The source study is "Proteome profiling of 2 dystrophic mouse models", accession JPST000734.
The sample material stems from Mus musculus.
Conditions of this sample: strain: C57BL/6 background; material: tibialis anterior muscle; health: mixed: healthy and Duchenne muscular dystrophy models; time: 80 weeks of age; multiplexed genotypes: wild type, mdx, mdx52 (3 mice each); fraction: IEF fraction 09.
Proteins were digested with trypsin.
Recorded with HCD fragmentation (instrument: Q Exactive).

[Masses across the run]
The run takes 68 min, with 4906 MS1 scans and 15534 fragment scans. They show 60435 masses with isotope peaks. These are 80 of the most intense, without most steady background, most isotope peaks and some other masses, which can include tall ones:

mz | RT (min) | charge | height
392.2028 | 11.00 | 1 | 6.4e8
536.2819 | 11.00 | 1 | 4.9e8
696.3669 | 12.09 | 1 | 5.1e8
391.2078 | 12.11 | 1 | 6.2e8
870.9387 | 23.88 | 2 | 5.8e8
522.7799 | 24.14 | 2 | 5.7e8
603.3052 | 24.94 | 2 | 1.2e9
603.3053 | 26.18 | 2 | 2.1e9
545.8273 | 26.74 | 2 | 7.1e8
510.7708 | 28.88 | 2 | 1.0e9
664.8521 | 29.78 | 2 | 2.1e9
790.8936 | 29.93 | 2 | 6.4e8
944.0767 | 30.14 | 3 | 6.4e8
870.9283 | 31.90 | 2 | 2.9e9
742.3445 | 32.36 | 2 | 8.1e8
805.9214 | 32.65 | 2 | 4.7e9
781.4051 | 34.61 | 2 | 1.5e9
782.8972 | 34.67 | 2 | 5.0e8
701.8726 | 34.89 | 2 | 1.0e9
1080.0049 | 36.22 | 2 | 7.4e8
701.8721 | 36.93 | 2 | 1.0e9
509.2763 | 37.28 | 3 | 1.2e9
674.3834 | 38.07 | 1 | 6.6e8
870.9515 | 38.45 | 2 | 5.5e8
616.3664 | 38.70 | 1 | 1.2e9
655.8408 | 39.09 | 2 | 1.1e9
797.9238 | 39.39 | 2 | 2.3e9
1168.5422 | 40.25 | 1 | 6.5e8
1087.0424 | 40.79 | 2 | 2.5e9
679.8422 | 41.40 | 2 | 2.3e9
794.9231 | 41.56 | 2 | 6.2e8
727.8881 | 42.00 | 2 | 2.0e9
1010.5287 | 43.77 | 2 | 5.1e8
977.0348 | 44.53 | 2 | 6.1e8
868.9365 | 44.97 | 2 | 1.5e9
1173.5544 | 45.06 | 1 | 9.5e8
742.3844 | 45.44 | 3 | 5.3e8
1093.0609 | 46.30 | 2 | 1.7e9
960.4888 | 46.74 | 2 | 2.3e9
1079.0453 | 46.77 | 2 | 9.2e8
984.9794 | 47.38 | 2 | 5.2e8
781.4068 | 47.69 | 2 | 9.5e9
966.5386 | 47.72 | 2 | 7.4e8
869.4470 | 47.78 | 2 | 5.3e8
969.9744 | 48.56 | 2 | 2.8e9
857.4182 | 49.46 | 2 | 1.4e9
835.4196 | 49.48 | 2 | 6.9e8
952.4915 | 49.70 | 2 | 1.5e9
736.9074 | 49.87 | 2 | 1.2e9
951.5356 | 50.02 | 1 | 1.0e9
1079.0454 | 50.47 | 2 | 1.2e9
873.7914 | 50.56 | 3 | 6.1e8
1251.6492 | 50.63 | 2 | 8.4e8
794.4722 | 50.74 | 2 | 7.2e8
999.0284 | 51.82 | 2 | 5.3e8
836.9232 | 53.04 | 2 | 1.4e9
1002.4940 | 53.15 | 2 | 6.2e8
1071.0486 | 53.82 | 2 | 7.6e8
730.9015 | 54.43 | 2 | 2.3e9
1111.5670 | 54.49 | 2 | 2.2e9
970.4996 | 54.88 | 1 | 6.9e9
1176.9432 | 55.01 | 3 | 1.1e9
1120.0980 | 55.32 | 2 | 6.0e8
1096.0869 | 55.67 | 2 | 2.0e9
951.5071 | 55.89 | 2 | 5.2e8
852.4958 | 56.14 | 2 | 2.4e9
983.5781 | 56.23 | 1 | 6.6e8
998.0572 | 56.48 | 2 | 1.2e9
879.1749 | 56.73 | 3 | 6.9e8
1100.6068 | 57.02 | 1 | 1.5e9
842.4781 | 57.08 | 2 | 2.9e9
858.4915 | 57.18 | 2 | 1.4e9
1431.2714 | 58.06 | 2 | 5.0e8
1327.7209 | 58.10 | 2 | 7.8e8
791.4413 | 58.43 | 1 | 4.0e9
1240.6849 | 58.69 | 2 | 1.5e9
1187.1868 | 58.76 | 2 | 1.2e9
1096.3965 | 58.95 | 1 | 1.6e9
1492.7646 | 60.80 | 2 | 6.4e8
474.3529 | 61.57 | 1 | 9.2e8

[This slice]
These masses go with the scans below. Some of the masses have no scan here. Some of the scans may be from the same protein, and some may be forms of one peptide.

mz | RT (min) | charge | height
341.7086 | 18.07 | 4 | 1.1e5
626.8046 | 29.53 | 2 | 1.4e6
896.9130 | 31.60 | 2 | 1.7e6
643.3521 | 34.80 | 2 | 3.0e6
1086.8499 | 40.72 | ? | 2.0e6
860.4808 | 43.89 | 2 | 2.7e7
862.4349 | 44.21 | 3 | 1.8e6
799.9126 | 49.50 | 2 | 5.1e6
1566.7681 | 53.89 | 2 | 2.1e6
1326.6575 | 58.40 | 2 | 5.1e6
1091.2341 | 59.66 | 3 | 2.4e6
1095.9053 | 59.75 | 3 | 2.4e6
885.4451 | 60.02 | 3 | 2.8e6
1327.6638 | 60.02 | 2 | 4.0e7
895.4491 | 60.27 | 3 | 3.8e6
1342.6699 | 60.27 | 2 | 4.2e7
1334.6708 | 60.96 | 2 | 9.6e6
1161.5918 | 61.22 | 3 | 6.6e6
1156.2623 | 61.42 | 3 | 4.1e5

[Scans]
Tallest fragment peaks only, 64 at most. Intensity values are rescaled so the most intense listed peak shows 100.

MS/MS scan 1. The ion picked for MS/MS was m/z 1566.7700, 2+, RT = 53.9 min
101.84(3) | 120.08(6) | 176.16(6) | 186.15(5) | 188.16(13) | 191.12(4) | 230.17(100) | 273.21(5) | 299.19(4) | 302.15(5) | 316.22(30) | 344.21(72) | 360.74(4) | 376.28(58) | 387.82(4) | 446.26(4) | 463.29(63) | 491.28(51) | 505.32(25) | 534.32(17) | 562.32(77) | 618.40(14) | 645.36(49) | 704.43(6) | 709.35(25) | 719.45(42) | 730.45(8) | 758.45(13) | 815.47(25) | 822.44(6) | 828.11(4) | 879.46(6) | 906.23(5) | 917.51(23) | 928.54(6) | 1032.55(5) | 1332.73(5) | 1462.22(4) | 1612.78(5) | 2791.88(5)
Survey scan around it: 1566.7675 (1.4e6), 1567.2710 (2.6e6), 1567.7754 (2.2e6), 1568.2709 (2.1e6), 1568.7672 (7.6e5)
Putative peptide: (tmt)-NFAM(ox)IGLGC(cam)GEGGEVVVTDM(ox)DTIEK(tmt), 0.90
Protein: Ubiquitin-like modifier-activating enzyme 1 (Uba1, Q02053)
Interpreted peaks:
101.84(3) ? | 120.08(6) immonium F | 176.16(6) ? | 186.15(5) ? | 188.16(13) ? | 191.12(4) ? | 230.17(100) whole tag | 273.21(5) ? | 299.19(4) ? | 302.15(5) ? | 316.22(30) a1 | 344.21(72) b1 | 360.74(4) ? | 376.28(58) y1 | 387.82(4) ? | 446.26(4) ? | 463.29(63) a2 | 491.28(51) b2 | 505.32(25) y2 | 534.32(17) a3 | 562.32(77) b3 | 618.40(14) y3 | 645.36(49) b4-CH4SO | 704.43(6) ? | 709.35(25) b4 | 719.45(42) y4 | 730.45(8) ? | 758.45(13) ? | 815.47(25) b6-CH4SO | 822.44(6) b5 | 828.11(4) ? | 879.46(6) b6 | 906.23(5) ? | 917.51(23) y6-CH4SO | 928.54(6) b7-CH4SO | 1032.55(5) b8-NH3 | 1332.73(5) ? | 1462.22(4) ? | 1612.78(5) ? | 2791.88(5) ?

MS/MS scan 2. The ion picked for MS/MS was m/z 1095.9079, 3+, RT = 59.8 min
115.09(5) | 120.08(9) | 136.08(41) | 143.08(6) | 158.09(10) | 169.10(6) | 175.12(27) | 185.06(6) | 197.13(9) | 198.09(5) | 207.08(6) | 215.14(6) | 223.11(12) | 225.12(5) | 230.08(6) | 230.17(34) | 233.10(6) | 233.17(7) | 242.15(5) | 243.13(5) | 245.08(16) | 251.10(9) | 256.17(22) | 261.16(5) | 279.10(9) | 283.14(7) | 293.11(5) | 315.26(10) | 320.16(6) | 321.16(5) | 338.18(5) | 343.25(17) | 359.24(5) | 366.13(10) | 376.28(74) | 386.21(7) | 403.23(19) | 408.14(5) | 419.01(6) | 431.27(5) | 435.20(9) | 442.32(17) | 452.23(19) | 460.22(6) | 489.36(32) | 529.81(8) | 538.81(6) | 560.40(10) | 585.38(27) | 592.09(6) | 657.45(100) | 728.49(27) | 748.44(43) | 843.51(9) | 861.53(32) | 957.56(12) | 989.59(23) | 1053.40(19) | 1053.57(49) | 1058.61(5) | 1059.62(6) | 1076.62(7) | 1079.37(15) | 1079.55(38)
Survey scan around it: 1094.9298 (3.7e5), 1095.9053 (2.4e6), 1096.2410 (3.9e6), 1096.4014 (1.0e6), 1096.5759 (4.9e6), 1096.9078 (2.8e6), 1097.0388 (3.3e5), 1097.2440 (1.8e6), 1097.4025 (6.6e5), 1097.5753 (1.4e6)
Putative peptide: (tmt)-IVE(me)YLQSYDEITAMTGDGVNDAPALK(tmt), 0.90
Protein: Sarcoplasmic/endoplasmic reticulum calcium ATPase 1 (Atp2a1, Q8R429)
Interpreted peaks:
115.09(5) ? | 120.08(9) ? | 136.08(41) immonium Y | 143.08(6) ? | 158.09(10) ? | 169.10(6) int AP | 175.12(27) ? | 185.06(6) ? | 197.13(9) int IT-H2O | 198.09(5) ? | 207.08(6) ? | 215.14(6) int IT | 223.11(12) int SY-CO | 225.12(5) int VE(me)-H2O | 230.08(6) int ND | 230.17(34) whole tag | 233.10(6) int MT | 233.17(7) ? | 242.15(5) int LQ | 243.13(5) int VE(me) | 245.08(16) int DE | 251.10(9) int SY | 256.17(22) ? | 261.16(5) ? | 279.10(9) int YD | 283.14(7) ? | 293.11(5) ? | 315.26(10) a1 | 320.16(6) ? | 321.16(5) ? | 338.18(5) ? | 343.25(17) b1 | 359.24(5) ? | 366.13(10) int SYD | 376.28(74) y1 | 386.21(7) ? | 403.23(19) ? | 408.14(5) int YDE | 419.01(6) ? | 431.27(5) ? | 435.20(9) ? | 442.32(17) b2 | 452.23(19) ? | 460.22(6) ? | 489.36(32) y2 | 529.81(8) ? | 538.81(6) ? | 560.40(10) y3 | 585.38(27) b3 | 592.09(6) ? | 657.45(100) y4 | 728.49(27) y5 | 748.44(43) b4 | 843.51(9) y6 | 861.53(32) b5 | 957.56(12) y7 | 989.59(23) b6 | 1053.40(19) ? | 1053.57(49) ? | 1058.61(5) b7-H2O | 1059.62(6) b7-H2O M+1 | 1076.62(7) b7 | 1079.37(15) ? | 1079.55(38) ?

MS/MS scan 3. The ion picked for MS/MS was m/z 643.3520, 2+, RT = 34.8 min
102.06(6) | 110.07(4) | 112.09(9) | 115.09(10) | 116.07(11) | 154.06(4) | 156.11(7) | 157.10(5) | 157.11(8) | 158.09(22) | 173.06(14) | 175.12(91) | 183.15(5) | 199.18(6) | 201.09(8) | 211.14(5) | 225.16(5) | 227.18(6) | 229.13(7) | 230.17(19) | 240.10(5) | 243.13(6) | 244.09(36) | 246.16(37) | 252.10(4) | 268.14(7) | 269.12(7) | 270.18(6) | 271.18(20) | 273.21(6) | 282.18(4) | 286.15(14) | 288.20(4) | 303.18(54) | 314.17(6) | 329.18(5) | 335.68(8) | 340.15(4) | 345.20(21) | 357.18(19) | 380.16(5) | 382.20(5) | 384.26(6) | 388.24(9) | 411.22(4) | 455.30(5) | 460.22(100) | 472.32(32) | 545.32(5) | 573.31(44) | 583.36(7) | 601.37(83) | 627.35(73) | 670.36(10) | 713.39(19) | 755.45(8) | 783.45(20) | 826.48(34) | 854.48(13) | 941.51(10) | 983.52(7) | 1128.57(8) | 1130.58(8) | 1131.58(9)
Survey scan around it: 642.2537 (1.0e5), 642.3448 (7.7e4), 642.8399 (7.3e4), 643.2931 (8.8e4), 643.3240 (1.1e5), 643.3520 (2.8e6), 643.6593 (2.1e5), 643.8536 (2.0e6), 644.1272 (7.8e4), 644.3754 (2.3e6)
Putative peptide: (tmt)-DDLPLAEQR, 0.99
Protein: Sarcoplasmic/endoplasmic reticulum calcium ATPase 1 (Atp2a1, Q8R429)
Interpreted peaks:
102.06(6) immonium E | 110.07(4) ? | 112.09(9) immonium R-NH3 | 115.09(10) ? | 116.07(11) ? | 154.06(4) ? | 156.11(7) ? | 157.10(5) ? | 157.11(8) y1-H2O | 158.09(22) y1-NH3 | 173.06(14) ? | 175.12(91) y1 | 183.15(5) int LP-CO | 199.18(6) ? | 201.09(8) int AE | 211.14(5) int LP | 225.16(5) ? | 227.18(6) ? | 229.13(7) ? | 230.17(19) whole tag | 240.10(5) ? | 243.13(6) ? | 244.09(36) ? | 246.16(37) ? | 252.10(4) ? | 268.14(7) ? | 269.12(7) ? | 270.18(6) ? | 271.18(20) ? | 273.21(6) ? | 282.18(4) int PLA | 286.15(14) y2-NH3 | 288.20(4) ? | 303.18(54) y2 | 314.17(6) int LAE | 329.18(5) ? | 335.68(8) ? | 340.15(4) ? | 345.20(21) b1 | 357.18(19) ? | 380.16(5) ? | 382.20(5) ? | 384.26(6) ? | 388.24(9) ? | 411.22(4) int PLAE | 455.30(5) ? | 460.22(100) b2 | 472.32(32) ? | 545.32(5) a3 | 573.31(44) b3 | 583.36(7) ? | 601.37(83) ? | 627.35(73) ? | 670.36(10) b4 | 713.39(19) y6 | 755.45(8) a5 | 783.45(20) b5 | 826.48(34) y7 | 854.48(13) b6 | 941.51(10) y8 | 983.52(7) b7 | 1128.57(8) ? | 1130.58(8) ? | 1131.58(9) ?

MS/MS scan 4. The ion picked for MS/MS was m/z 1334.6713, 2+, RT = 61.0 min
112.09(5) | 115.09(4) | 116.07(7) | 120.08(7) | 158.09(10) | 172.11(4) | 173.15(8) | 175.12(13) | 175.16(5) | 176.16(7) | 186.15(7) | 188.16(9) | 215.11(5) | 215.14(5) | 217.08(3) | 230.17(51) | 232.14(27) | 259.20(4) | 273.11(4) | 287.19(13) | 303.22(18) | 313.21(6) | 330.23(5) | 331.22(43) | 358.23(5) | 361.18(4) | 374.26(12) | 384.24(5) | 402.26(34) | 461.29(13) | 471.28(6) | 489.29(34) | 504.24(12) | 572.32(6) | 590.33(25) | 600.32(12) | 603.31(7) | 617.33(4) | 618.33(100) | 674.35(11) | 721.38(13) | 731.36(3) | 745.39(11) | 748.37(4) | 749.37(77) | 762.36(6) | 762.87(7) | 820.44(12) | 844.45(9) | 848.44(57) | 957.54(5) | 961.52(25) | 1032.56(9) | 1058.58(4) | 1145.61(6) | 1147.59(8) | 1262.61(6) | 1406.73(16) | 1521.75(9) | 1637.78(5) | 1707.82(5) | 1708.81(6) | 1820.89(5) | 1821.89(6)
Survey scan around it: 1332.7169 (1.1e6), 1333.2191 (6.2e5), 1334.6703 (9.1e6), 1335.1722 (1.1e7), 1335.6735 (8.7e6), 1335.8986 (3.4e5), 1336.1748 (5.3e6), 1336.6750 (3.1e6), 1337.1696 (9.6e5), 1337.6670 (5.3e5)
Putative peptide: (tmt)-TASEMVLADDNFSTIVAAVE(me)EGR, 0.85; else other, 0.15
Protein: Sarcoplasmic/endoplasmic reticulum calcium ATPase 1 (Atp2a1, Q8R429) (or a close relative)
Interpreted peaks:
112.09(5) immonium R-NH3 | 115.09(4) ? | 116.07(7) ? | 120.08(7) immonium F | 158.09(10) y1-NH3 | 172.11(4) ? | 173.15(8) ? | 175.12(13) y1 | 175.16(5) ? | 176.16(7) ? | 186.15(7) ? | 188.16(9) ? | 215.11(5) y2-NH3 | 215.14(5) int TI | 217.08(3) int SE | 230.17(51) whole tag | 232.14(27) y2 | 259.20(4) ? | 273.11(4) int E(me)E | 287.19(13) ? | 303.22(18) a1 | 313.21(6) ? | 330.23(5) ? | 331.22(43) b1 | 358.23(5) ? | 361.18(4) y3 | 374.26(12) a2 | 384.24(5) b2-H2O | 402.26(34) b2 | 461.29(13) a3 | 471.28(6) b3-H2O | 489.29(34) b3 | 504.24(12) y4 | 572.32(6) ? | 590.33(25) a4 | 600.32(12) b4-H2O | 603.31(7) y5 | 617.33(4) ? | 618.33(100) b4 | 674.35(11) y6 | 721.38(13) a5 | 731.36(3) b5-H2O | 745.39(11) y7 | 748.37(4) ? | 749.37(77) b5 | 762.36(6) ? | 762.87(7) ? | 820.44(12) a6 | 844.45(9) y8 | 848.44(57) b6 | 957.54(5) y9 | 961.52(25) b7 | 1032.56(9) b8 | 1058.58(4) y10 | 1145.61(6) y11 | 1147.59(8) b9 | 1262.61(6) b10 | 1406.73(16) y13 | 1521.75(9) y14 | 1637.78(5) ? | 1707.82(5) y16 | 1708.81(6) ? | 1820.89(5) y17 | 1821.89(6) y17 M+1

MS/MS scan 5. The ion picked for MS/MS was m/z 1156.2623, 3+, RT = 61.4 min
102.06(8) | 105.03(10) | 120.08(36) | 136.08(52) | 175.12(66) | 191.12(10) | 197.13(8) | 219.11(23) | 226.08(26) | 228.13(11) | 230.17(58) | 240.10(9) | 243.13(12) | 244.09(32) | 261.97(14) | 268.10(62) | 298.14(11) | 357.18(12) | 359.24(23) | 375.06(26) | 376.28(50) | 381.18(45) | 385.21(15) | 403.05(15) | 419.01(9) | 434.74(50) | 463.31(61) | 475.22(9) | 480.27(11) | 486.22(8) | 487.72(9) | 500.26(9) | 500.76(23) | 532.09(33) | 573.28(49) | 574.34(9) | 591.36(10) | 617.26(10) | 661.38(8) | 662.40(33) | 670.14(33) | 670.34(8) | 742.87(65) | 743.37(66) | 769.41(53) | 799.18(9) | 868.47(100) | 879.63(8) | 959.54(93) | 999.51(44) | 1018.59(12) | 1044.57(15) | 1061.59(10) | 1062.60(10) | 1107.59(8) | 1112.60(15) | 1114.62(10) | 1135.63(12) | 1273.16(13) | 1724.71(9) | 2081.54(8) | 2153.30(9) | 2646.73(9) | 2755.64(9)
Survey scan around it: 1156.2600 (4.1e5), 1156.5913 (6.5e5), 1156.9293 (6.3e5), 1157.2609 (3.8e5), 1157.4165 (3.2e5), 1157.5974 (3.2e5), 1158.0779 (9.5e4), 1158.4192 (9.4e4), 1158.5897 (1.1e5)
Putative peptide: (tmt)-DNNPVVMLENELMYGVAFELPAEAQSK(tmt), 0.90
Protein: Pyruvate dehydrogenase E1 component subunit beta, mitochondrial (Pdhb, Q9D051)
Interpreted peaks:
102.06(8) immonium E | 105.03(10) ? | 120.08(36) immonium F | 136.08(52) immonium Y | 175.12(66) ? | 191.12(10) ? | 197.13(8) ? | 219.11(23) ? | 226.08(26) ? | 228.13(11) int GVA | 230.17(58) whole tag | 240.10(9) ? | 243.13(12) ? | 244.09(32) ? | 261.97(14) ? | 268.10(62) ? | 298.14(11) int PAE | 357.18(12) int LEN | 359.24(23) ? | 375.06(26) ? | 376.28(50) y1 | 381.18(45) ? | 385.21(15) ? | 403.05(15) ? | 419.01(9) ? | 434.74(50) ? | 463.31(61) y2 | 475.22(9) ? | 480.27(11) y7++ | 486.22(8) int LENE | 487.72(9) ? | 500.26(9) ? | 500.76(23) ? | 532.09(33) ? | 573.28(49) b3 | 574.34(9) y3-NH3 | 591.36(10) y3 | 617.26(10) ? | 661.38(8) ? | 662.40(33) y4 | 670.14(33) ? | 670.34(8) b4 | 742.87(65) ? | 743.37(66) ? | 769.41(53) b5 | 799.18(9) ? | 868.47(100) b6 | 879.63(8) ? | 959.54(93) y7 | 999.51(44) b7 | 1018.59(12) ? | 1044.57(15) ? | 1061.59(10) ? | 1062.60(10) ? | 1107.59(8) ? | 1112.60(15) b8 | 1114.62(10) ? | 1135.63(12) ? | 1273.16(13) ? | 1724.71(9) ? | 2081.54(8) ? | 2153.30(9) ? | 2646.73(9) ? | 2755.64(9) ?

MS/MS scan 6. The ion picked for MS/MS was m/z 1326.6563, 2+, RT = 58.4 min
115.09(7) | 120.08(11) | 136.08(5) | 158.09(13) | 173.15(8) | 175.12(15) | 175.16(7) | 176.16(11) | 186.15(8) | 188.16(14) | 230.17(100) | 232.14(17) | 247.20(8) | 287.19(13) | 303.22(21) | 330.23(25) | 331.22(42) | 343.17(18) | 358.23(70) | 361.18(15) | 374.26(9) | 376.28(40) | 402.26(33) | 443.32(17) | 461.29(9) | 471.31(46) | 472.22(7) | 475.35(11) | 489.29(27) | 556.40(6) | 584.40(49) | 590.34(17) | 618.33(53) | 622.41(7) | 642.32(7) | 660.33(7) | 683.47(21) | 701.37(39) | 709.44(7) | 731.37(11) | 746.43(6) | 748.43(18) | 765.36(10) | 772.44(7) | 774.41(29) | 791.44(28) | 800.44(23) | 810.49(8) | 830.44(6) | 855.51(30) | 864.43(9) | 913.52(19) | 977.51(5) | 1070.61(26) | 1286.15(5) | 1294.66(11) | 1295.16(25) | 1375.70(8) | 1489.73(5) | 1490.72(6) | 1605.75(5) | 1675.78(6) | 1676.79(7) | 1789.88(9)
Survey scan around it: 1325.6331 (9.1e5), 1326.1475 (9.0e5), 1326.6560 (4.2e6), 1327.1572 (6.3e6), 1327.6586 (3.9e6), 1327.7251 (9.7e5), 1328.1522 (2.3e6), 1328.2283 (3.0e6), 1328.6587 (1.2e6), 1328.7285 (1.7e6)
Putative peptide: (tmt)-TASEM(ox)VLADD(-h2o)NFSTIVAAVEEGR, 0.50; else (tmt)-TASEM(ox)VLAD(-h2o)DNFSTIVAAVEEGR, 0.30; else (tmt)-TASEM(ox)VLADDNFS(-h2o)TIVAAVEEGR, 0.05; else other, 0.15
Localization is not certain.
Protein: Sarcoplasmic/endoplasmic reticulum calcium ATPase 1 (Atp2a1, Q8R429) (or a close relative)
Interpreted peaks, assuming the first:
115.09(7) ? | 120.08(11) immonium F | 136.08(5) ? | 158.09(13) y1-NH3 | 173.15(8) ? | 175.12(15) y1 | 175.16(7) ? | 176.16(11) ? | 186.15(8) ? | 188.16(14) ? | 230.17(100) whole tag | 232.14(17) y2 | 247.20(8) ? | 287.19(13) ? | 303.22(21) a1 | 330.23(25) ? | 331.22(42) b1 | 343.17(18) y3-H2O | 358.23(70) ? | 361.18(15) y3 | 374.26(9) a2 | 376.28(40) ? | 402.26(33) b2 | 443.32(17) ? | 461.29(9) a3 | 471.31(46) ? | 472.22(7) y4-H2O | 475.35(11) ? | 489.29(27) b3 | 556.40(6) ? | 584.40(49) ? | 590.34(17) a4 | 618.33(53) b4 | 622.41(7) ? | 642.32(7) y6-H2O | 660.33(7) y6 | 683.47(21) ? | 701.37(39) b5-CH4SO | 709.44(7) ? | 731.37(11) y7 | 746.43(6) ? | 748.43(18) ? | 765.36(10) b5 | 772.44(7) ? | 774.41(29) ? | 791.44(28) ? | 800.44(23) b6-CH4SO | 810.49(8) ? | 830.44(6) y8 | 855.51(30) ? | 864.43(9) b6 | 913.52(19) b7-CH4SO | 977.51(5) b7 | 1070.61(26) ? | 1286.15(5) ? | 1294.66(11) precursor-CH4SO++ | 1295.16(25) precursor-CH4SO++ M+1 | 1375.70(8) y13-NH3 | 1489.73(5) y14 | 1490.72(6) ? | 1605.75(5) ? | 1675.78(6) y16 | 1676.79(7) y16 M+1 | 1789.88(9) ?

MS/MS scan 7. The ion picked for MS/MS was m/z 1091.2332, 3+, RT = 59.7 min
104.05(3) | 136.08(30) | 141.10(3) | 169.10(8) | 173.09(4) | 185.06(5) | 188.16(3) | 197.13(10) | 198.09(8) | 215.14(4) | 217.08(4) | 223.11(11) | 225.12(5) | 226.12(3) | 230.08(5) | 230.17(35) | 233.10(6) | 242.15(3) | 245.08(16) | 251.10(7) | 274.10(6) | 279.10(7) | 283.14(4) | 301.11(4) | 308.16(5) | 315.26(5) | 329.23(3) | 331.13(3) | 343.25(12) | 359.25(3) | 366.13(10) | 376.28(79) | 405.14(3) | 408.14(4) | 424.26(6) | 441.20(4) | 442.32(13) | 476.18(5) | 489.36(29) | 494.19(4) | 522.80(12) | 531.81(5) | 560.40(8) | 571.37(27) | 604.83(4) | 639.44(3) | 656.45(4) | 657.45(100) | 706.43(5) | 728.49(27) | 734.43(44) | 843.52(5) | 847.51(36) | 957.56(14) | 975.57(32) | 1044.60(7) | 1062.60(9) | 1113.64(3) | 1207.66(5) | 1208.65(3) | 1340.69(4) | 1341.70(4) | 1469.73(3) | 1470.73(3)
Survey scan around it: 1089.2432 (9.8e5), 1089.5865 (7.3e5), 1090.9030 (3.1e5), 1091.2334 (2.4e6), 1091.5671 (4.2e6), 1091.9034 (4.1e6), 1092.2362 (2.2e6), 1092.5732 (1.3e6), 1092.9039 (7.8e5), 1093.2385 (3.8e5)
Compared with scan 2, the neutral mass is about 14.02 Da lighter. The peaks in common include scan 2's b2, y1, y2, y3, y4, y5, y6 and y7. Shifted by that mass: scan 2's b3 to 571.37, b4 to 734.43, b5 to 847.51, b6 to 975.57, b7 to 1062.60.
Putative peptide: (tmt)-IVEYLQSYDEITAMTGDGVNDAPALK(tmt), 0.99
Protein: Sarcoplasmic/endoplasmic reticulum calcium ATPase 1 (Atp2a1, Q8R429)
Interpreted peaks:
104.05(3) immonium M | 136.08(30) immonium Y | 141.10(3) int AP-CO | 169.10(8) int AP | 173.09(4) int TA | 185.06(5) ? | 188.16(3) ? | 197.13(10) int IT-H2O | 198.09(8) ? | 215.14(4) int IT | 217.08(4) int DE-CO | 223.11(11) int SY-CO | 225.12(5) ? | 226.12(3) ? | 230.08(5) int ND | 230.17(35) whole tag | 233.10(6) int MT | 242.15(3) int LQ | 245.08(16) int DE | 251.10(7) int SY | 274.10(6) int TGD | 279.10(7) int YD | 283.14(4) ? | 301.11(4) int NDA | 308.16(5) ? | 315.26(5) a1 | 329.23(3) y4++ | 331.13(3) int TGDG | 343.25(12) b1 | 359.25(3) y1-NH3 | 366.13(10) int SYD | 376.28(79) y1 | 405.14(3) int MTGD | 408.14(4) int YDE | 424.26(6) ? | 441.20(4) ? | 442.32(13) b2 | 476.18(5) ? | 489.36(29) y2 | 494.19(4) int QSYD | 522.80(12) ? | 531.81(5) ? | 560.40(8) y3 | 571.37(27) b3 | 604.83(4) ? | 639.44(3) y4-H2O | 656.45(4) ? | 657.45(100) y4 | 706.43(5) a4 | 728.49(27) y5 | 734.43(44) b4 | 843.52(5) y6 | 847.51(36) b5 | 957.56(14) y7 | 975.57(32) b6 | 1044.60(7) b7-H2O | 1062.60(9) b7 | 1113.64(3) y9 | 1207.66(5) b8-H2O | 1208.65(3) b8-NH3 | 1340.69(4) b9 | 1341.70(4) b9 M+1 | 1469.73(3) b10 | 1470.73(3) b10 M+1

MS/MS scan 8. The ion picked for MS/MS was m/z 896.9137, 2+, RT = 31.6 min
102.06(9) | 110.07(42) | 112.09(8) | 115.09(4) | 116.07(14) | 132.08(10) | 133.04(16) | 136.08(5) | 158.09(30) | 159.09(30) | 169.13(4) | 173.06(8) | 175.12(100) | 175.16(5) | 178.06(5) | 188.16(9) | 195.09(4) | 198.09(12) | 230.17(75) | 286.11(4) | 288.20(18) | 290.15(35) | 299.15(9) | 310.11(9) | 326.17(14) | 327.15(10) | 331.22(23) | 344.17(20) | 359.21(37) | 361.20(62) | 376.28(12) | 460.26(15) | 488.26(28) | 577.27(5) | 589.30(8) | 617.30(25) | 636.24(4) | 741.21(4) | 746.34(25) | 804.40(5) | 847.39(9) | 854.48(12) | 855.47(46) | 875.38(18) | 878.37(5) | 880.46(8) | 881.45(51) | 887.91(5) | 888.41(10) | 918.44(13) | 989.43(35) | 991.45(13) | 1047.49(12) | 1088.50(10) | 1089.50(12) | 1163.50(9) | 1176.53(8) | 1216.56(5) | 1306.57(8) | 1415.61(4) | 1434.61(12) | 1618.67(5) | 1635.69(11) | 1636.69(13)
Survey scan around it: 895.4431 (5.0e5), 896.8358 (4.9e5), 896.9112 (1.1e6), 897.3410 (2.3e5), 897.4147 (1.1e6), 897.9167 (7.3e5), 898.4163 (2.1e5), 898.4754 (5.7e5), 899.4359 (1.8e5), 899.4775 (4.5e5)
Putative peptide: (tmt)-EEEEENVQSEWR, 0.99
Protein: Supervillin (Svil, Q8K4L3)
Interpreted peaks:
102.06(9) immonium E | 110.07(42) ? | 112.09(8) immonium R-NH3 | 115.09(4) ? | 116.07(14) ? | 132.08(10) ? | 133.04(16) ? | 136.08(5) ? | 158.09(30) y1-NH3 | 159.09(30) immonium W | 169.13(4) ? | 173.06(8) ? | 175.12(100) y1 | 175.16(5) ? | 178.06(5) ? | 188.16(9) ? | 195.09(4) ? | 198.09(12) ? | 230.17(75) whole tag | 286.11(4) ? | 288.20(18) ? | 290.15(35) ? | 299.15(9) ? | 310.11(9) ? | 326.17(14) ? | 327.15(10) ? | 331.22(23) a1 | 344.17(20) y2-NH3 | 359.21(37) b1 | 361.20(62) y2 | 376.28(12) ? | 460.26(15) a2 | 488.26(28) b2 | 577.27(5) y4 | 589.30(8) a3 | 617.30(25) b3 | 636.24(4) ? | 741.21(4) ? | 746.34(25) b4 | 804.40(5) y6 | 847.39(9) a5 | 854.48(12) ? | 855.47(46) ? | 875.38(18) b5 | 878.37(5) ? | 880.46(8) ? | 881.45(51) ? | 887.91(5) precursor-H2O++ | 888.41(10) precursor-NH3++ | 918.44(13) y7 | 989.43(35) b6 | 991.45(13) ? | 1047.49(12) y8 | 1088.50(10) b7 | 1089.50(12) b7 M+1 | 1163.50(9) ? | 1176.53(8) y9 | 1216.56(5) b8 | 1306.57(8) ? | 1415.61(4) b10-NH3 | 1434.61(12) y11 | 1618.67(5) ? | 1635.69(11) ? | 1636.69(13) ?

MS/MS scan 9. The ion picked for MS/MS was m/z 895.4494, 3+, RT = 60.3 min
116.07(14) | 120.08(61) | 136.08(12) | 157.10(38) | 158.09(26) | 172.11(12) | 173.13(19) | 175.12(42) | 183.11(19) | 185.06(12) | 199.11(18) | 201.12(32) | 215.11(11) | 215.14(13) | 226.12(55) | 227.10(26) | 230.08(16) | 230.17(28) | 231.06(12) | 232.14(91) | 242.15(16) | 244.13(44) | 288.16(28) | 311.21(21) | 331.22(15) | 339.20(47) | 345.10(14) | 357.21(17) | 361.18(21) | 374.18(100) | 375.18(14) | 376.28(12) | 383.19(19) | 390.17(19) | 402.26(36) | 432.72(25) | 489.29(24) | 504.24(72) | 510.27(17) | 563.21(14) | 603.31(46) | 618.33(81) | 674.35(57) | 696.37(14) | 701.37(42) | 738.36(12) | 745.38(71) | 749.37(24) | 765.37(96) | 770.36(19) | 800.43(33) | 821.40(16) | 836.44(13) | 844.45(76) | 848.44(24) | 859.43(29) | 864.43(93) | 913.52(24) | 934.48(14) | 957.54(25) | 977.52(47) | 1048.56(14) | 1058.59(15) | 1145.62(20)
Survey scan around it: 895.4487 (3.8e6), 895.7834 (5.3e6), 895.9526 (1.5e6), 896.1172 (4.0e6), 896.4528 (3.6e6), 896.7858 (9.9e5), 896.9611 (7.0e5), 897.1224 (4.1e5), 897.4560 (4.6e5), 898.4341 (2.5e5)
Compared with scan 4, this peptide measures about 16.00 Da heavier. Recurring here: that scan's y4, y5, y6, y7, y8, y9, y10 and y11. Moved by the same mass: that scan's b5 to 765.37, b6 to 864.43, b7 to 977.52, b8 to 1048.56.
Putative peptide: (tmt)-TASEM(ox)VLADDNFSTIVAAVE(me)EGR, 0.85; else other, 0.15
Protein: Sarcoplasmic/endoplasmic reticulum calcium ATPase 1 (Atp2a1, Q8R429) (or a close relative)
Interpreted peaks:
116.07(14) ? | 120.08(61) immonium F | 136.08(12) ? | 157.10(38) ? | 158.09(26) y1-NH3 | 172.11(12) ? | 173.13(19) ? | 175.12(42) y1 | 183.11(19) ? | 185.06(12) ? | 199.11(18) ? | 201.12(32) ? | 215.11(11) y2-NH3 | 215.14(13) int TI | 226.12(55) ? | 227.10(26) ? | 230.08(16) int DN | 230.17(28) whole tag | 231.06(12) int DD | 232.14(91) y2 | 242.15(16) int VAA | 244.13(44) ? | 288.16(28) ? | 311.21(21) ? | 331.22(15) b1 | 339.20(47) ? | 345.10(14) int DDN | 357.21(17) ? | 361.18(21) y3 | 374.18(100) ? | 375.18(14) ? | 376.28(12) ? | 383.19(19) ? | 390.17(19) ? | 402.26(36) b2 | 432.72(25) ? | 489.29(24) b3 | 504.24(72) y4 | 510.27(17) ? | 563.21(14) ? | 603.31(46) y5 | 618.33(81) b4 | 674.35(57) y6 | 696.37(14) ? | 701.37(42) b5-CH4SO | 738.36(12) ? | 745.38(71) y7 | 749.37(24) ? | 765.37(96) b5 | 770.36(19) ? | 800.43(33) b6-CH4SO | 821.40(16) ? | 836.44(13) a6 | 844.45(76) y8 | 848.44(24) ? | 859.43(29) ? | 864.43(93) b6 | 913.52(24) b7-CH4SO | 934.48(14) ? | 957.54(25) y9 | 977.52(47) b7 | 1048.56(14) b8 | 1058.59(15) y10 | 1145.62(20) y11

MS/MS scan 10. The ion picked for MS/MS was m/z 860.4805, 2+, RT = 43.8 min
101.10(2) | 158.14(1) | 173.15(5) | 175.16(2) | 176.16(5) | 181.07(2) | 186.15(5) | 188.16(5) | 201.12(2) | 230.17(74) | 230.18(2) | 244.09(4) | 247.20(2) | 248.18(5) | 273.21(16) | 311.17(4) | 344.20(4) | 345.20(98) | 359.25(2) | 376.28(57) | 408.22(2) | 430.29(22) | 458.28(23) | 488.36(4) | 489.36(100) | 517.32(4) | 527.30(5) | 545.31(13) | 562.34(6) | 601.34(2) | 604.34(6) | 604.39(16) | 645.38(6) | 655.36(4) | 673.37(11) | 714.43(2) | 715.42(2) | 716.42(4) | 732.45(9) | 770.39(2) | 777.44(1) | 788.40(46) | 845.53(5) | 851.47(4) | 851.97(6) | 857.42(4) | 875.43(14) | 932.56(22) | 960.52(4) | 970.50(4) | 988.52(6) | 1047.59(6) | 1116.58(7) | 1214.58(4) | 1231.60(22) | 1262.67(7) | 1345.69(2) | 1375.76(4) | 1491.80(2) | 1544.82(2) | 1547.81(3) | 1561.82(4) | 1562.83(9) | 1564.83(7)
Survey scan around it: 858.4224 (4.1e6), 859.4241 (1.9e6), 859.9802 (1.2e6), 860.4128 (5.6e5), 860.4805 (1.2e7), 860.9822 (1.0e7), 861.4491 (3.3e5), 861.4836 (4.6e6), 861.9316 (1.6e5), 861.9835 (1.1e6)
Putative peptide: (tmt)-DISQDSLQDIK(tmt), 0.99
Protein: E3 ubiquitin-protein ligase ARIH1 (Arih1, Q9Z1K5)
Interpreted peaks:
101.10(2) ? | 158.14(1) ? | 173.15(5) ? | 175.16(2) ? | 176.16(5) ? | 181.07(2) ? | 186.15(5) ? | 188.16(5) ? | 201.12(2) int IS | 230.17(74) whole tag | 230.18(2) ? | 244.09(4) int QD | 247.20(2) ? | 248.18(5) ? | 273.21(16) ? | 311.17(4) ? | 344.20(4) ? | 345.20(98) b1 | 359.25(2) y1-NH3 | 376.28(57) y1 | 408.22(2) ? | 430.29(22) a2 | 458.28(23) b2 | 488.36(4) ? | 489.36(100) y2 | 517.32(4) a3 | 527.30(5) b3-H2O | 545.31(13) b3 | 562.34(6) ? | 601.34(2) ? | 604.34(6) ? | 604.39(16) y3 | 645.38(6) a4 | 655.36(4) b4-H2O | 673.37(11) b4 | 714.43(2) y4-H2O | 715.42(2) y4-NH3 | 716.42(4) ? | 732.45(9) y4 | 770.39(2) b5-H2O | 777.44(1) ? | 788.40(46) b5 | 845.53(5) y5 | 851.47(4) precursor-H2O++ | 851.97(6) precursor-NH3++ | 857.42(4) b6-H2O | 875.43(14) b6 | 932.56(22) y6 | 960.52(4) a7 | 970.50(4) b7-H2O | 988.52(6) b7 | 1047.59(6) y7 | 1116.58(7) b8 | 1214.58(4) b9-NH3 | 1231.60(22) b9 | 1262.67(7) y9 | 1345.69(2) ? | 1375.76(4) y10 | 1491.80(2) ? | 1544.82(2) ? | 1547.81(3) ? | 1561.82(4) ? | 1562.83(9) ? | 1564.83(7) ?

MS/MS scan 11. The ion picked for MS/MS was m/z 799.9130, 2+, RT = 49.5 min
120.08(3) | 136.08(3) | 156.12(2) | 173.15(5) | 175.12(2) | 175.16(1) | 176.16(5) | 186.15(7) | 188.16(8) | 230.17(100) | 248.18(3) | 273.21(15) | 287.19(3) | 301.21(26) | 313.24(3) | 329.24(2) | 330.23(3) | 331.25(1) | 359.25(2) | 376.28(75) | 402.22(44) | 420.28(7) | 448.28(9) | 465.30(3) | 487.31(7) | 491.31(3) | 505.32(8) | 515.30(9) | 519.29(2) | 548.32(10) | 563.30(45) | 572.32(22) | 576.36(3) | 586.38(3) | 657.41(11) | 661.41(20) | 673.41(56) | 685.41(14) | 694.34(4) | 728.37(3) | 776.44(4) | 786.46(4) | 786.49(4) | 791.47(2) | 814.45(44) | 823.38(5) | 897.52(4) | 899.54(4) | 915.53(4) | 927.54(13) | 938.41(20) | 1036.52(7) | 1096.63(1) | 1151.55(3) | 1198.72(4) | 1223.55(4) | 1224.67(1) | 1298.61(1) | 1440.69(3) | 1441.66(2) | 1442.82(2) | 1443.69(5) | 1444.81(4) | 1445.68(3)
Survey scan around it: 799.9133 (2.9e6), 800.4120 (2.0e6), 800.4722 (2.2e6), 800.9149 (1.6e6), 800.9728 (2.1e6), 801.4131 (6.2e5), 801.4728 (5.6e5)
Putative peptide: (tmt)-AFDMEDLGDK(tmt), 0.99
Protein: CDGSH iron-sulfur domain-containing protein 1 (Cisd1, Q91WS0)
Interpreted peaks:
120.08(3) immonium F | 136.08(3) ? | 156.12(2) ? | 173.15(5) ? | 175.12(2) ? | 175.16(1) ? | 176.16(5) ? | 186.15(7) ? | 188.16(8) ? | 230.17(100) whole tag | 248.18(3) ? | 273.21(15) a1 | 287.19(3) ? | 301.21(26) b1 | 313.24(3) ? | 329.24(2) ? | 330.23(3) ? | 331.25(1) ? | 359.25(2) y1-NH3 | 376.28(75) y1 | 402.22(44) ? | 420.28(7) a2 | 448.28(9) b2 | 465.30(3) ? | 487.31(7) ? | 491.31(3) y2 | 505.32(8) ? | 515.30(9) ? | 519.29(2) ? | 548.32(10) y3 | 563.30(45) b3 | 572.32(22) ? | 576.36(3) ? | 586.38(3) ? | 657.41(11) ? | 661.41(20) y4 | 673.41(56) ? | 685.41(14) ? | 694.34(4) b4 | 728.37(3) ? | 776.44(4) y5 | 786.46(4) ? | 786.49(4) ? | 791.47(2) ? | 814.45(44) ? | 823.38(5) b5 | 897.52(4) ? | 899.54(4) ? | 915.53(4) ? | 927.54(13) ? | 938.41(20) b6 | 1036.52(7) y7 | 1096.63(1) ? | 1151.55(3) y8 | 1198.72(4) ? | 1223.55(4) b9 | 1224.67(1) ? | 1298.61(1) y9 | 1440.69(3) ? | 1441.66(2) ? | 1442.82(2) ? | 1443.69(5) ? | 1444.81(4) ? | 1445.68(3) ?

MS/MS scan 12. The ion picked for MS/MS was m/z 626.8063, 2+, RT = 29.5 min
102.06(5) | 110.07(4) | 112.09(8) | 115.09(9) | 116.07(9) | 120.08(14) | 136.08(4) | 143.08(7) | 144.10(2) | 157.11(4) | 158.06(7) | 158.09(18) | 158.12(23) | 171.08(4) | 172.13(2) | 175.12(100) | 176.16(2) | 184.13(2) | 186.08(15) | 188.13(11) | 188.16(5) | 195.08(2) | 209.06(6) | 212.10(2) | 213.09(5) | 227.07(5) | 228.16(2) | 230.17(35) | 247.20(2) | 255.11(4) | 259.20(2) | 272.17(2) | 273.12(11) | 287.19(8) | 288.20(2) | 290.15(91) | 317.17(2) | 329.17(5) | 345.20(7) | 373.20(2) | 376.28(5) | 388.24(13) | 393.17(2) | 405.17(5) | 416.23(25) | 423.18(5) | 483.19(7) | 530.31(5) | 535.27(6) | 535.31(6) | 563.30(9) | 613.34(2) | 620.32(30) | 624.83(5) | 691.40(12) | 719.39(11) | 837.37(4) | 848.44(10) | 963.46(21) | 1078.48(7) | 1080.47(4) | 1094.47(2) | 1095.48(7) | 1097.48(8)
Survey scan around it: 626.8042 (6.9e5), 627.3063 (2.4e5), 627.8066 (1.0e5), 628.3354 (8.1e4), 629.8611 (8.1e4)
Putative peptide: (tmt)-GEFGVEDDR, 0.99
Protein: GRIP and coiled-coil domain-containing protein 1 (Gcc1, Q9D4H2)
Interpreted peaks:
102.06(5) immonium E | 110.07(4) ? | 112.09(8) immonium R-NH3 | 115.09(9) ? | 116.07(9) ? | 120.08(14) immonium F | 136.08(4) ? | 143.08(7) ? | 144.10(2) ? | 157.11(4) y1-H2O | 158.06(7) ? | 158.09(18) y1-NH3 | 158.12(23) ? | 171.08(4) ? | 172.13(2) ? | 175.12(100) y1 | 176.16(2) ? | 184.13(2) ? | 186.08(15) ? | 188.13(11) ? | 188.16(5) ? | 195.08(2) ? | 209.06(6) ? | 212.10(2) ? | 213.09(5) ? | 227.07(5) ? | 228.16(2) ? | 230.17(35) whole tag | 247.20(2) ? | 255.11(4) ? | 259.20(2) a1 | 272.17(2) ? | 273.12(11) y2-NH3 | 287.19(8) b1 | 288.20(2) ? | 290.15(91) y2 | 317.17(2) ? | 329.17(5) ? | 345.20(7) ? | 373.20(2) ? | 376.28(5) ? | 388.24(13) a2 | 393.17(2) ? | 405.17(5) y3 | 416.23(25) b2 | 423.18(5) ? | 483.19(7) ? | 530.31(5) ? | 535.27(6) ? | 535.31(6) a3 | 563.30(9) b3 | 613.34(2) ? | 620.32(30) b4 | 624.83(5) ? | 691.40(12) a5 | 719.39(11) b5 | 837.37(4) y7 | 848.44(10) b6 | 963.46(21) b7 | 1078.48(7) ? | 1080.47(4) ? | 1094.47(2) ? | 1095.48(7) ? | 1097.48(8) ?

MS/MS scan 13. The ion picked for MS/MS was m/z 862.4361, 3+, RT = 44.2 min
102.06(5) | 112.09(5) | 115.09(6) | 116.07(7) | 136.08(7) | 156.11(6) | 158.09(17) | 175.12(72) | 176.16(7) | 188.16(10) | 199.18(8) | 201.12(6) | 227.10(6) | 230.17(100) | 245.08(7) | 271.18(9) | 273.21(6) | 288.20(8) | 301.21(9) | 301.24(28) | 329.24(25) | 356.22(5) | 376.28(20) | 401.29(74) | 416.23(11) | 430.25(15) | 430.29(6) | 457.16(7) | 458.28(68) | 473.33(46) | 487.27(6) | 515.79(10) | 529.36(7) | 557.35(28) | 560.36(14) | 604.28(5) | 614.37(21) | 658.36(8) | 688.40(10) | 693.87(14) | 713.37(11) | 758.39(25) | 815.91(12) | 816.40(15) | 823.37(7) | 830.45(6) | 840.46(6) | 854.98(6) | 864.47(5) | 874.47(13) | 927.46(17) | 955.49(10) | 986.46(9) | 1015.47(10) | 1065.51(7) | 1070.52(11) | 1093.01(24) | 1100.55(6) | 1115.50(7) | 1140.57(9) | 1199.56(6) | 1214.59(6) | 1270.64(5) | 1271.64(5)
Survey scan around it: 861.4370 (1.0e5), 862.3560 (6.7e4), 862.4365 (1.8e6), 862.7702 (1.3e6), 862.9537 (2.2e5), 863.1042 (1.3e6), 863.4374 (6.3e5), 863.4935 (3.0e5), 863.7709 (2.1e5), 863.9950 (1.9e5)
Putative peptide: (tmt)-VEVGPEDDEVGAERGEATDLLR, 0.99
Protein: Caveolae-associated protein 1 (Cavin1, O54724)
Interpreted peaks:
102.06(5) immonium E | 112.09(5) immonium R-NH3 | 115.09(6) ? | 116.07(7) ? | 136.08(7) ? | 156.11(6) ? | 158.09(17) y1-NH3 | 175.12(72) y1 | 176.16(7) ? | 188.16(10) ? | 199.18(8) ? | 201.12(6) ? | 227.10(6) int PE | 230.17(100) whole tag | 245.08(7) int ED | 271.18(9) y2-NH3 | 273.21(6) ? | 288.20(8) y2 | 301.21(9) ? | 301.24(28) a1 | 329.24(25) b1 | 356.22(5) ? | 376.28(20) ? | 401.29(74) y3 | 416.23(11) ? | 430.25(15) ? | 430.29(6) a2 | 457.16(7) int PEDD | 458.28(68) b2 | 473.33(46) ? | 487.27(6) ? | 515.79(10) y9++ | 529.36(7) a3 | 557.35(28) b3 | 560.36(14) ? | 604.28(5) ? | 614.37(21) b4 | 658.36(8) ? | 688.40(10) y6 | 693.87(14) y13++ | 713.37(11) ? | 758.39(25) y14++ | 815.91(12) y15++ | 816.40(15) y15++ M+1 | 823.37(7) ? | 830.45(6) ? | 840.46(6) b6 | 854.98(6) ? | 864.47(5) ? | 874.47(13) y8 | 927.46(17) ? | 955.49(10) b7 | 986.46(9) y18++ | 1015.47(10) ? | 1065.51(7) ? | 1070.52(11) b8 | 1093.01(24) b19++ | 1100.55(6) ? | 1115.50(7) ? | 1140.57(9) ? | 1199.56(6) b9 | 1214.59(6) ? | 1270.64(5) y12-NH3 | 1271.64(5) y12-NH3 M+1

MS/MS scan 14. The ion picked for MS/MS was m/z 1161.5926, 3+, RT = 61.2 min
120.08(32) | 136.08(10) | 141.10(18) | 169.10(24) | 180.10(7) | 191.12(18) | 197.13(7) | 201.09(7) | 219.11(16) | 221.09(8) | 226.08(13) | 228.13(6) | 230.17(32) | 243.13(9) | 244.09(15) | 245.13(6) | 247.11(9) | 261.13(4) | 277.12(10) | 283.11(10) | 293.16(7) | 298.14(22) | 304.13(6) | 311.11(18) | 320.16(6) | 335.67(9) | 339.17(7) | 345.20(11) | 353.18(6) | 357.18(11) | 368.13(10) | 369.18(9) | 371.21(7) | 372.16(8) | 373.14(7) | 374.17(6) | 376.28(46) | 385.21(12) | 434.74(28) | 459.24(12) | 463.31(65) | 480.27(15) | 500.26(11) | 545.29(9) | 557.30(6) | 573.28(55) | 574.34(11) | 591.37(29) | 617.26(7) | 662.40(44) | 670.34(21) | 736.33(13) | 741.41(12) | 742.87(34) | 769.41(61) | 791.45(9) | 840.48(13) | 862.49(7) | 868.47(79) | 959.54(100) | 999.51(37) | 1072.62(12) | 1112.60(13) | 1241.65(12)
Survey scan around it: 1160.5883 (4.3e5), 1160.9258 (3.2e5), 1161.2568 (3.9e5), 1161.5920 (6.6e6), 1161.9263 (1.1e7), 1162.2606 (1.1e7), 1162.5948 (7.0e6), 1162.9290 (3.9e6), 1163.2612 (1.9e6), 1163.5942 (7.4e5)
Relative to scan 5, the neutral mass is about 15.99 Da heavier. The peaks in common include that scan's b7, b8, y1, y2, y3, y4, y7 and y7++.
Putative peptide: (tmt)-DNNPVVMLENELM(ox)YGVAFELPAEAQSK(tmt), 0.99
Protein: Pyruvate dehydrogenase E1 component subunit beta, mitochondrial (Pdhb, Q9D051)
Interpreted peaks:
120.08(32) immonium F | 136.08(10) immonium Y | 141.10(18) int PA-CO | 169.10(24) int PA | 180.10(7) ? | 191.12(18) int AF-CO | 197.13(7) int PV | 201.09(7) int AE | 219.11(16) int AF | 221.09(8) int YG | 226.08(13) int EN-H2O | 228.13(6) int GVA | 230.17(32) whole tag | 243.13(9) int LE | 244.09(15) int EN | 245.13(6) int ML | 247.11(9) ? | 261.13(4) int LM(ox) | 277.12(10) int FE | 283.11(10) int M(ox)Y-CO | 293.16(7) ? | 298.14(22) int PAE | 304.13(6) ? | 311.11(18) int M(ox)Y | 320.16(6) int YGV | 335.67(9) ? | 339.17(7) int LEN-H2O | 345.20(11) b1 | 353.18(6) ? | 357.18(11) int LEN | 368.13(10) int M(ox)YG | 369.18(9) int PAEA | 371.21(7) ? | 372.16(8) ? | 373.14(7) int ENE | 374.17(6) int MLE | 376.28(46) y1 | 385.21(12) ? | 434.74(28) ? | 459.24(12) b2 | 463.31(65) y2 | 480.27(15) y7++ | 500.26(11) ? | 545.29(9) a3 | 557.30(6) ? | 573.28(55) b3 | 574.34(11) y3-NH3 | 591.37(29) y3 | 617.26(7) ? | 662.40(44) y4 | 670.34(21) b4 | 736.33(13) ? | 741.41(12) a5 | 742.87(34) ? | 769.41(61) b5 | 791.45(9) y5 | 840.48(13) a6 | 862.49(7) y6 | 868.47(79) b6 | 959.54(100) y7 | 999.51(37) b7 | 1072.62(12) y8 | 1112.60(13) b8 | 1241.65(12) b9

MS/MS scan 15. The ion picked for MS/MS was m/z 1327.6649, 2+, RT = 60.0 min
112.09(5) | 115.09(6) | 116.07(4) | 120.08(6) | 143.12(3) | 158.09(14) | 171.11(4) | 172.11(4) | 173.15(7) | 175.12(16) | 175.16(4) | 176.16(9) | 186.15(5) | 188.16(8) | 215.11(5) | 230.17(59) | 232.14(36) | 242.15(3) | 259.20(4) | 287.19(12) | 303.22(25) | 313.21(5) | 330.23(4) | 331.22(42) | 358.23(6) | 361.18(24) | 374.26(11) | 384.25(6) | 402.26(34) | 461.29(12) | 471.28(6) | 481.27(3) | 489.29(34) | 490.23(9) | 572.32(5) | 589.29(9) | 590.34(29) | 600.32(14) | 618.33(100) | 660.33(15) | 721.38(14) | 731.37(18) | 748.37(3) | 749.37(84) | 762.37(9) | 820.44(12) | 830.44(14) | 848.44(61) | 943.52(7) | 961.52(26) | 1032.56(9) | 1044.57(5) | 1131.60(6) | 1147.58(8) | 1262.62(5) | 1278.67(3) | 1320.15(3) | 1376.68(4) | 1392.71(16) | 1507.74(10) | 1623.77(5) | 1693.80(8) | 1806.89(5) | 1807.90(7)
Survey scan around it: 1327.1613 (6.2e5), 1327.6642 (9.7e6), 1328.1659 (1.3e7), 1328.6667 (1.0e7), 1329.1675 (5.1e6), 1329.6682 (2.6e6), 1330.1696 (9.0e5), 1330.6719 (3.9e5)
Compared with scan 4, the neutral mass is about 14.01 Da lighter. Recurring here: that scan's b6, b7, b8, b9, b10, y1, y2 and y3. Shifted by that mass: scan 4's y4 to 490.23, y5 to 589.29, y6 to 660.33, y7 to 731.37, y8 to 830.44.
Putative peptide: (tmt)-TASEMVLADDNFSTIVAAVEEGR, 0.99
Protein: Sarcoplasmic/endoplasmic reticulum calcium ATPase 1 (Atp2a1, Q8R429) (or a close relative)
Interpreted peaks:
112.09(5) immonium R-NH3 | 115.09(6) ? | 116.07(4) ? | 120.08(6) immonium F | 143.12(3) int VA-CO | 158.09(14) y1-NH3 | 171.11(4) int VA | 172.11(4) ? | 173.15(7) ? | 175.12(16) y1 | 175.16(4) ? | 176.16(9) ? | 186.15(5) ? | 188.16(8) ? | 215.11(5) y2-NH3 | 230.17(59) whole tag | 232.14(36) y2 | 242.15(3) int VAA | 259.20(4) ? | 287.19(12) ? | 303.22(25) a1 | 313.21(5) ? | 330.23(4) ? | 331.22(42) b1 | 358.23(6) ? | 361.18(24) y3 | 374.26(11) a2 | 384.25(6) b2-H2O | 402.26(34) b2 | 461.29(12) a3 | 471.28(6) b3-H2O | 481.27(3) ? | 489.29(34) b3 | 490.23(9) y4 | 572.32(5) ? | 589.29(9) y5 | 590.34(29) a4 | 600.32(14) b4-H2O | 618.33(100) b4 | 660.33(15) y6 | 721.38(14) a5 | 731.37(18) y7 | 748.37(3) ? | 749.37(84) b5 | 762.37(9) ? | 820.44(12) a6 | 830.44(14) y8 | 848.44(61) b6 | 943.52(7) y9 | 961.52(26) b7 | 1032.56(9) b8 | 1044.57(5) y10 | 1131.60(6) y11 | 1147.58(8) b9 | 1262.62(5) b10 | 1278.67(3) y12 | 1320.15(3) ? | 1376.68(4) ? | 1392.71(16) y13 | 1507.74(10) y14 | 1623.77(5) ? | 1693.80(8) y16 | 1806.89(5) y17 | 1807.90(7) y17 M+1

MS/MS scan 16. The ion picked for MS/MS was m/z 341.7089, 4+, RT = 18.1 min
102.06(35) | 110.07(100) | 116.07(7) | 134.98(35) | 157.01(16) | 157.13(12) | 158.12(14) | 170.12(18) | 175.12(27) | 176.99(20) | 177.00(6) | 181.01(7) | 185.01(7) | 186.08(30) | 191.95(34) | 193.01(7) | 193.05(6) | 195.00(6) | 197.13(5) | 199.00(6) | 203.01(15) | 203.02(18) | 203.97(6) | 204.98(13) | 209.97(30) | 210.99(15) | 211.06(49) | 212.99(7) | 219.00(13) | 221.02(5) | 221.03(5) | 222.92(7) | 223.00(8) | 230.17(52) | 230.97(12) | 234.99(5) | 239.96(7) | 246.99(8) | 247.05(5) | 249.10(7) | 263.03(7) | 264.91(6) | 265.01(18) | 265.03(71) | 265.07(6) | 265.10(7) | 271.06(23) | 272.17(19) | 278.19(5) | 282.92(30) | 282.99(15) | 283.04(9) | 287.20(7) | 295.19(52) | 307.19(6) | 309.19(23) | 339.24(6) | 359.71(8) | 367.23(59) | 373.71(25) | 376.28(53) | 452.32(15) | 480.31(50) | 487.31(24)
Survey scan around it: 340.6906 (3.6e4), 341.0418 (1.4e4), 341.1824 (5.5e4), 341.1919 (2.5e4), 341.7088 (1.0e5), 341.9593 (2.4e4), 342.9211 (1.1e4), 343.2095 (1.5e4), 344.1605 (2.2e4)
Putative peptide: unassigned

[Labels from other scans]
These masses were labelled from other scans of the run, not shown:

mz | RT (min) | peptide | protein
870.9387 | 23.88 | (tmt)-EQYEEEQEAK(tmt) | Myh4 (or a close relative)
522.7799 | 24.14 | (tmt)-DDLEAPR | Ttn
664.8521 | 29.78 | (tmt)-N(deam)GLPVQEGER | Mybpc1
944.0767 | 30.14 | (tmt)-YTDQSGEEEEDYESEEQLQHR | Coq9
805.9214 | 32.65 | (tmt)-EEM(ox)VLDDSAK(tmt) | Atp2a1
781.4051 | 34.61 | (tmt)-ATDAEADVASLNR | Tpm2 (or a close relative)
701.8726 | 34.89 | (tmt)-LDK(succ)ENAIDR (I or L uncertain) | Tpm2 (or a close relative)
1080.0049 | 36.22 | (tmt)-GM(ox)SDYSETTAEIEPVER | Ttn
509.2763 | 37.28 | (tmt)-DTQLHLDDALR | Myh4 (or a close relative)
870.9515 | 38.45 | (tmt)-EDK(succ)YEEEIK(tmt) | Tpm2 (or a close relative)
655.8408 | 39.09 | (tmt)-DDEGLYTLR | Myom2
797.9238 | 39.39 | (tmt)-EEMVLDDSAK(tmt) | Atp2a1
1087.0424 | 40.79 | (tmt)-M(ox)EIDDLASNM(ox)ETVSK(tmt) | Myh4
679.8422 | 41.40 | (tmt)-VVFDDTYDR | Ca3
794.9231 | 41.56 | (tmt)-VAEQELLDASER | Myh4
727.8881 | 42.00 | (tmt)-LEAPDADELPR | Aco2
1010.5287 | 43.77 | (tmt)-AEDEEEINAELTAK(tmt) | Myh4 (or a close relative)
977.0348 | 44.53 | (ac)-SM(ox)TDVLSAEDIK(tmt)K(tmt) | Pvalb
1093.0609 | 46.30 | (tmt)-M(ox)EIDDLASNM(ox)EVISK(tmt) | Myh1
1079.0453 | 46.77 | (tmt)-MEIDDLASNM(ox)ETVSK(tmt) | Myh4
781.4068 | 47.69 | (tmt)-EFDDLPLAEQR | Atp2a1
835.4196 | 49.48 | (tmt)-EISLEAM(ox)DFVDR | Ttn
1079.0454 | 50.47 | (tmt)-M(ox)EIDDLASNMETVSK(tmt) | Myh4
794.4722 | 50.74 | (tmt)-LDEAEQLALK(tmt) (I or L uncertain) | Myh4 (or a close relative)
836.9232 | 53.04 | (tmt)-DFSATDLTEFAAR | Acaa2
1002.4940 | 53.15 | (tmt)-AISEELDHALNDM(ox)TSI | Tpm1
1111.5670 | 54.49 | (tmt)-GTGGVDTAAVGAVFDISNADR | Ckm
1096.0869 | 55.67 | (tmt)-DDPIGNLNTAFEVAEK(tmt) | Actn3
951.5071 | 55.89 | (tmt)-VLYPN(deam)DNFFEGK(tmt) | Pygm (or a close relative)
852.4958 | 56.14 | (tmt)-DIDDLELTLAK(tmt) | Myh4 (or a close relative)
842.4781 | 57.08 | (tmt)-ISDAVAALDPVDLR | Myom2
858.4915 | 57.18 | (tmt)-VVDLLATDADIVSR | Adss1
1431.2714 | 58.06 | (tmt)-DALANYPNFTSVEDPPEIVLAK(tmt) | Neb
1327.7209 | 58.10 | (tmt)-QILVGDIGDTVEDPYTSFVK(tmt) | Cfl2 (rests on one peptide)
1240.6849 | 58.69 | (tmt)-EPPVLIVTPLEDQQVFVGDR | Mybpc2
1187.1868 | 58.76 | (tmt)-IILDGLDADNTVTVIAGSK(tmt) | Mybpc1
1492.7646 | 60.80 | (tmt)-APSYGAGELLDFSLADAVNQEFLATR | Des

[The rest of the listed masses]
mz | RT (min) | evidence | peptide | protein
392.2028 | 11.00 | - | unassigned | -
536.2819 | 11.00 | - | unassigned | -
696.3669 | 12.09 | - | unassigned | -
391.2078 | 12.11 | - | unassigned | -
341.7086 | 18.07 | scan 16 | unassigned | -
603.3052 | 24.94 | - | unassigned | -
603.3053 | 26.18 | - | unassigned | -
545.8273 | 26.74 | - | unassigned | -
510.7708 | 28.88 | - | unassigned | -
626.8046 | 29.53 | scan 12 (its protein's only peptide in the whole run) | (tmt)-GEFGVEDDR | Gcc1 (rests on one peptide)
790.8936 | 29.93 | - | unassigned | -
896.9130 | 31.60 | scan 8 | (tmt)-EEEEENVQSEWR | Svil
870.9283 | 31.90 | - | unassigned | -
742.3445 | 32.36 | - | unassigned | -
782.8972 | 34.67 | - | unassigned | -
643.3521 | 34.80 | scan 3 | (tmt)-DDLPLAEQR | Atp2a1
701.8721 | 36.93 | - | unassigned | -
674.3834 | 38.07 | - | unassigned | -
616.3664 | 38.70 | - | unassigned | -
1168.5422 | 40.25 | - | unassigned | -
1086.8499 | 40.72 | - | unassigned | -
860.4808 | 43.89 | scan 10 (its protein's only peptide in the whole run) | (tmt)-DISQDSLQDIK(tmt) | Arih1 (rests on one peptide)
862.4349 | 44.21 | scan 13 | (tmt)-VEVGPEDDEVGAERGEATDLLR | Cavin1
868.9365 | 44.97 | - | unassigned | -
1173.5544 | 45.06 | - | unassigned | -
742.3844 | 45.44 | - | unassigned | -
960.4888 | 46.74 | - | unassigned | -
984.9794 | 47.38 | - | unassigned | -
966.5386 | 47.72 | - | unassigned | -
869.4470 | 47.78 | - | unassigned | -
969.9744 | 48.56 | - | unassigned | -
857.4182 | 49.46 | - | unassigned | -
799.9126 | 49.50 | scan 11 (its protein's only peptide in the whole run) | (tmt)-AFDMEDLGDK(tmt) | Cisd1 (rests on one peptide)
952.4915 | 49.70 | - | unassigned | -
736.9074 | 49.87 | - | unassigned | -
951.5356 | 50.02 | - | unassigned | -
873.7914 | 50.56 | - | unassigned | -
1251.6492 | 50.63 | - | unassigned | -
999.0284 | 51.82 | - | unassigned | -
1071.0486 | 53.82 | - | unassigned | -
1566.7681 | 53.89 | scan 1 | (tmt)-NFAM(ox)IGLGC(cam)GEGGEVVVTDM(ox)DTIEK(tmt) | Uba1
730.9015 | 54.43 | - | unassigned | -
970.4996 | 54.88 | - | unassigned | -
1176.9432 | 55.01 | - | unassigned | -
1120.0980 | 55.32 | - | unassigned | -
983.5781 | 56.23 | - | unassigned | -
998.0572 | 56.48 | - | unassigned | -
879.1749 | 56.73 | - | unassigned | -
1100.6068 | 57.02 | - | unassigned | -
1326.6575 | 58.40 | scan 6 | (tmt)-TASEM(ox)VLADD(-h2o)NFSTIVAAVEEGR (site uncertain) | Atp2a1 (or a close relative)
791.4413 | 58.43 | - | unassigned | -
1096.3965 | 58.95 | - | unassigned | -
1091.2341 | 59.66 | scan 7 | (tmt)-IVEYLQSYDEITAMTGDGVNDAPALK(tmt) | Atp2a1
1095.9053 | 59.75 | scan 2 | (tmt)-IVE(me)YLQSYDEITAMTGDGVNDAPALK(tmt) | Atp2a1
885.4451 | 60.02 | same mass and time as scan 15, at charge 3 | (tmt)-TASEMVLADDNFSTIVAAVEEGR | Atp2a1 (or a close relative)
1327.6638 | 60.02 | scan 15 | (tmt)-TASEMVLADDNFSTIVAAVEEGR | Atp2a1 (or a close relative)
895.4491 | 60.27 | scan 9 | (tmt)-TASEM(ox)VLADDNFSTIVAAVE(me)EGR | Atp2a1 (or a close relative)
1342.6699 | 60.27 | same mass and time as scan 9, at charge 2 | (tmt)-TASEM(ox)VLADDNFSTIVAAVE(me)EGR | Atp2a1 (or a close relative)
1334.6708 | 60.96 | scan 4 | (tmt)-TASEMVLADDNFSTIVAAVE(me)EGR | Atp2a1 (or a close relative)
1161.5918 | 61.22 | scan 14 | (tmt)-DNNPVVMLENELM(ox)YGVAFELPAEAQSK(tmt) | Pdhb
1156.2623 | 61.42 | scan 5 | (tmt)-DNNPVVMLENELMYGVAFELPAEAQSK(tmt) | Pdhb
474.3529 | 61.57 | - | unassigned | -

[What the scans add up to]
- Scans 2, 3, 4, 6, 7, 9 and 15: 3 peptides of Sarcoplasmic/endoplasmic reticulum calcium ATPase 1 (Atp2a1, Q8R429). These scans cover residues 659-667, 687-712 and 729-751 of its 994 residues. 1 of the peptides could also come from a close relative.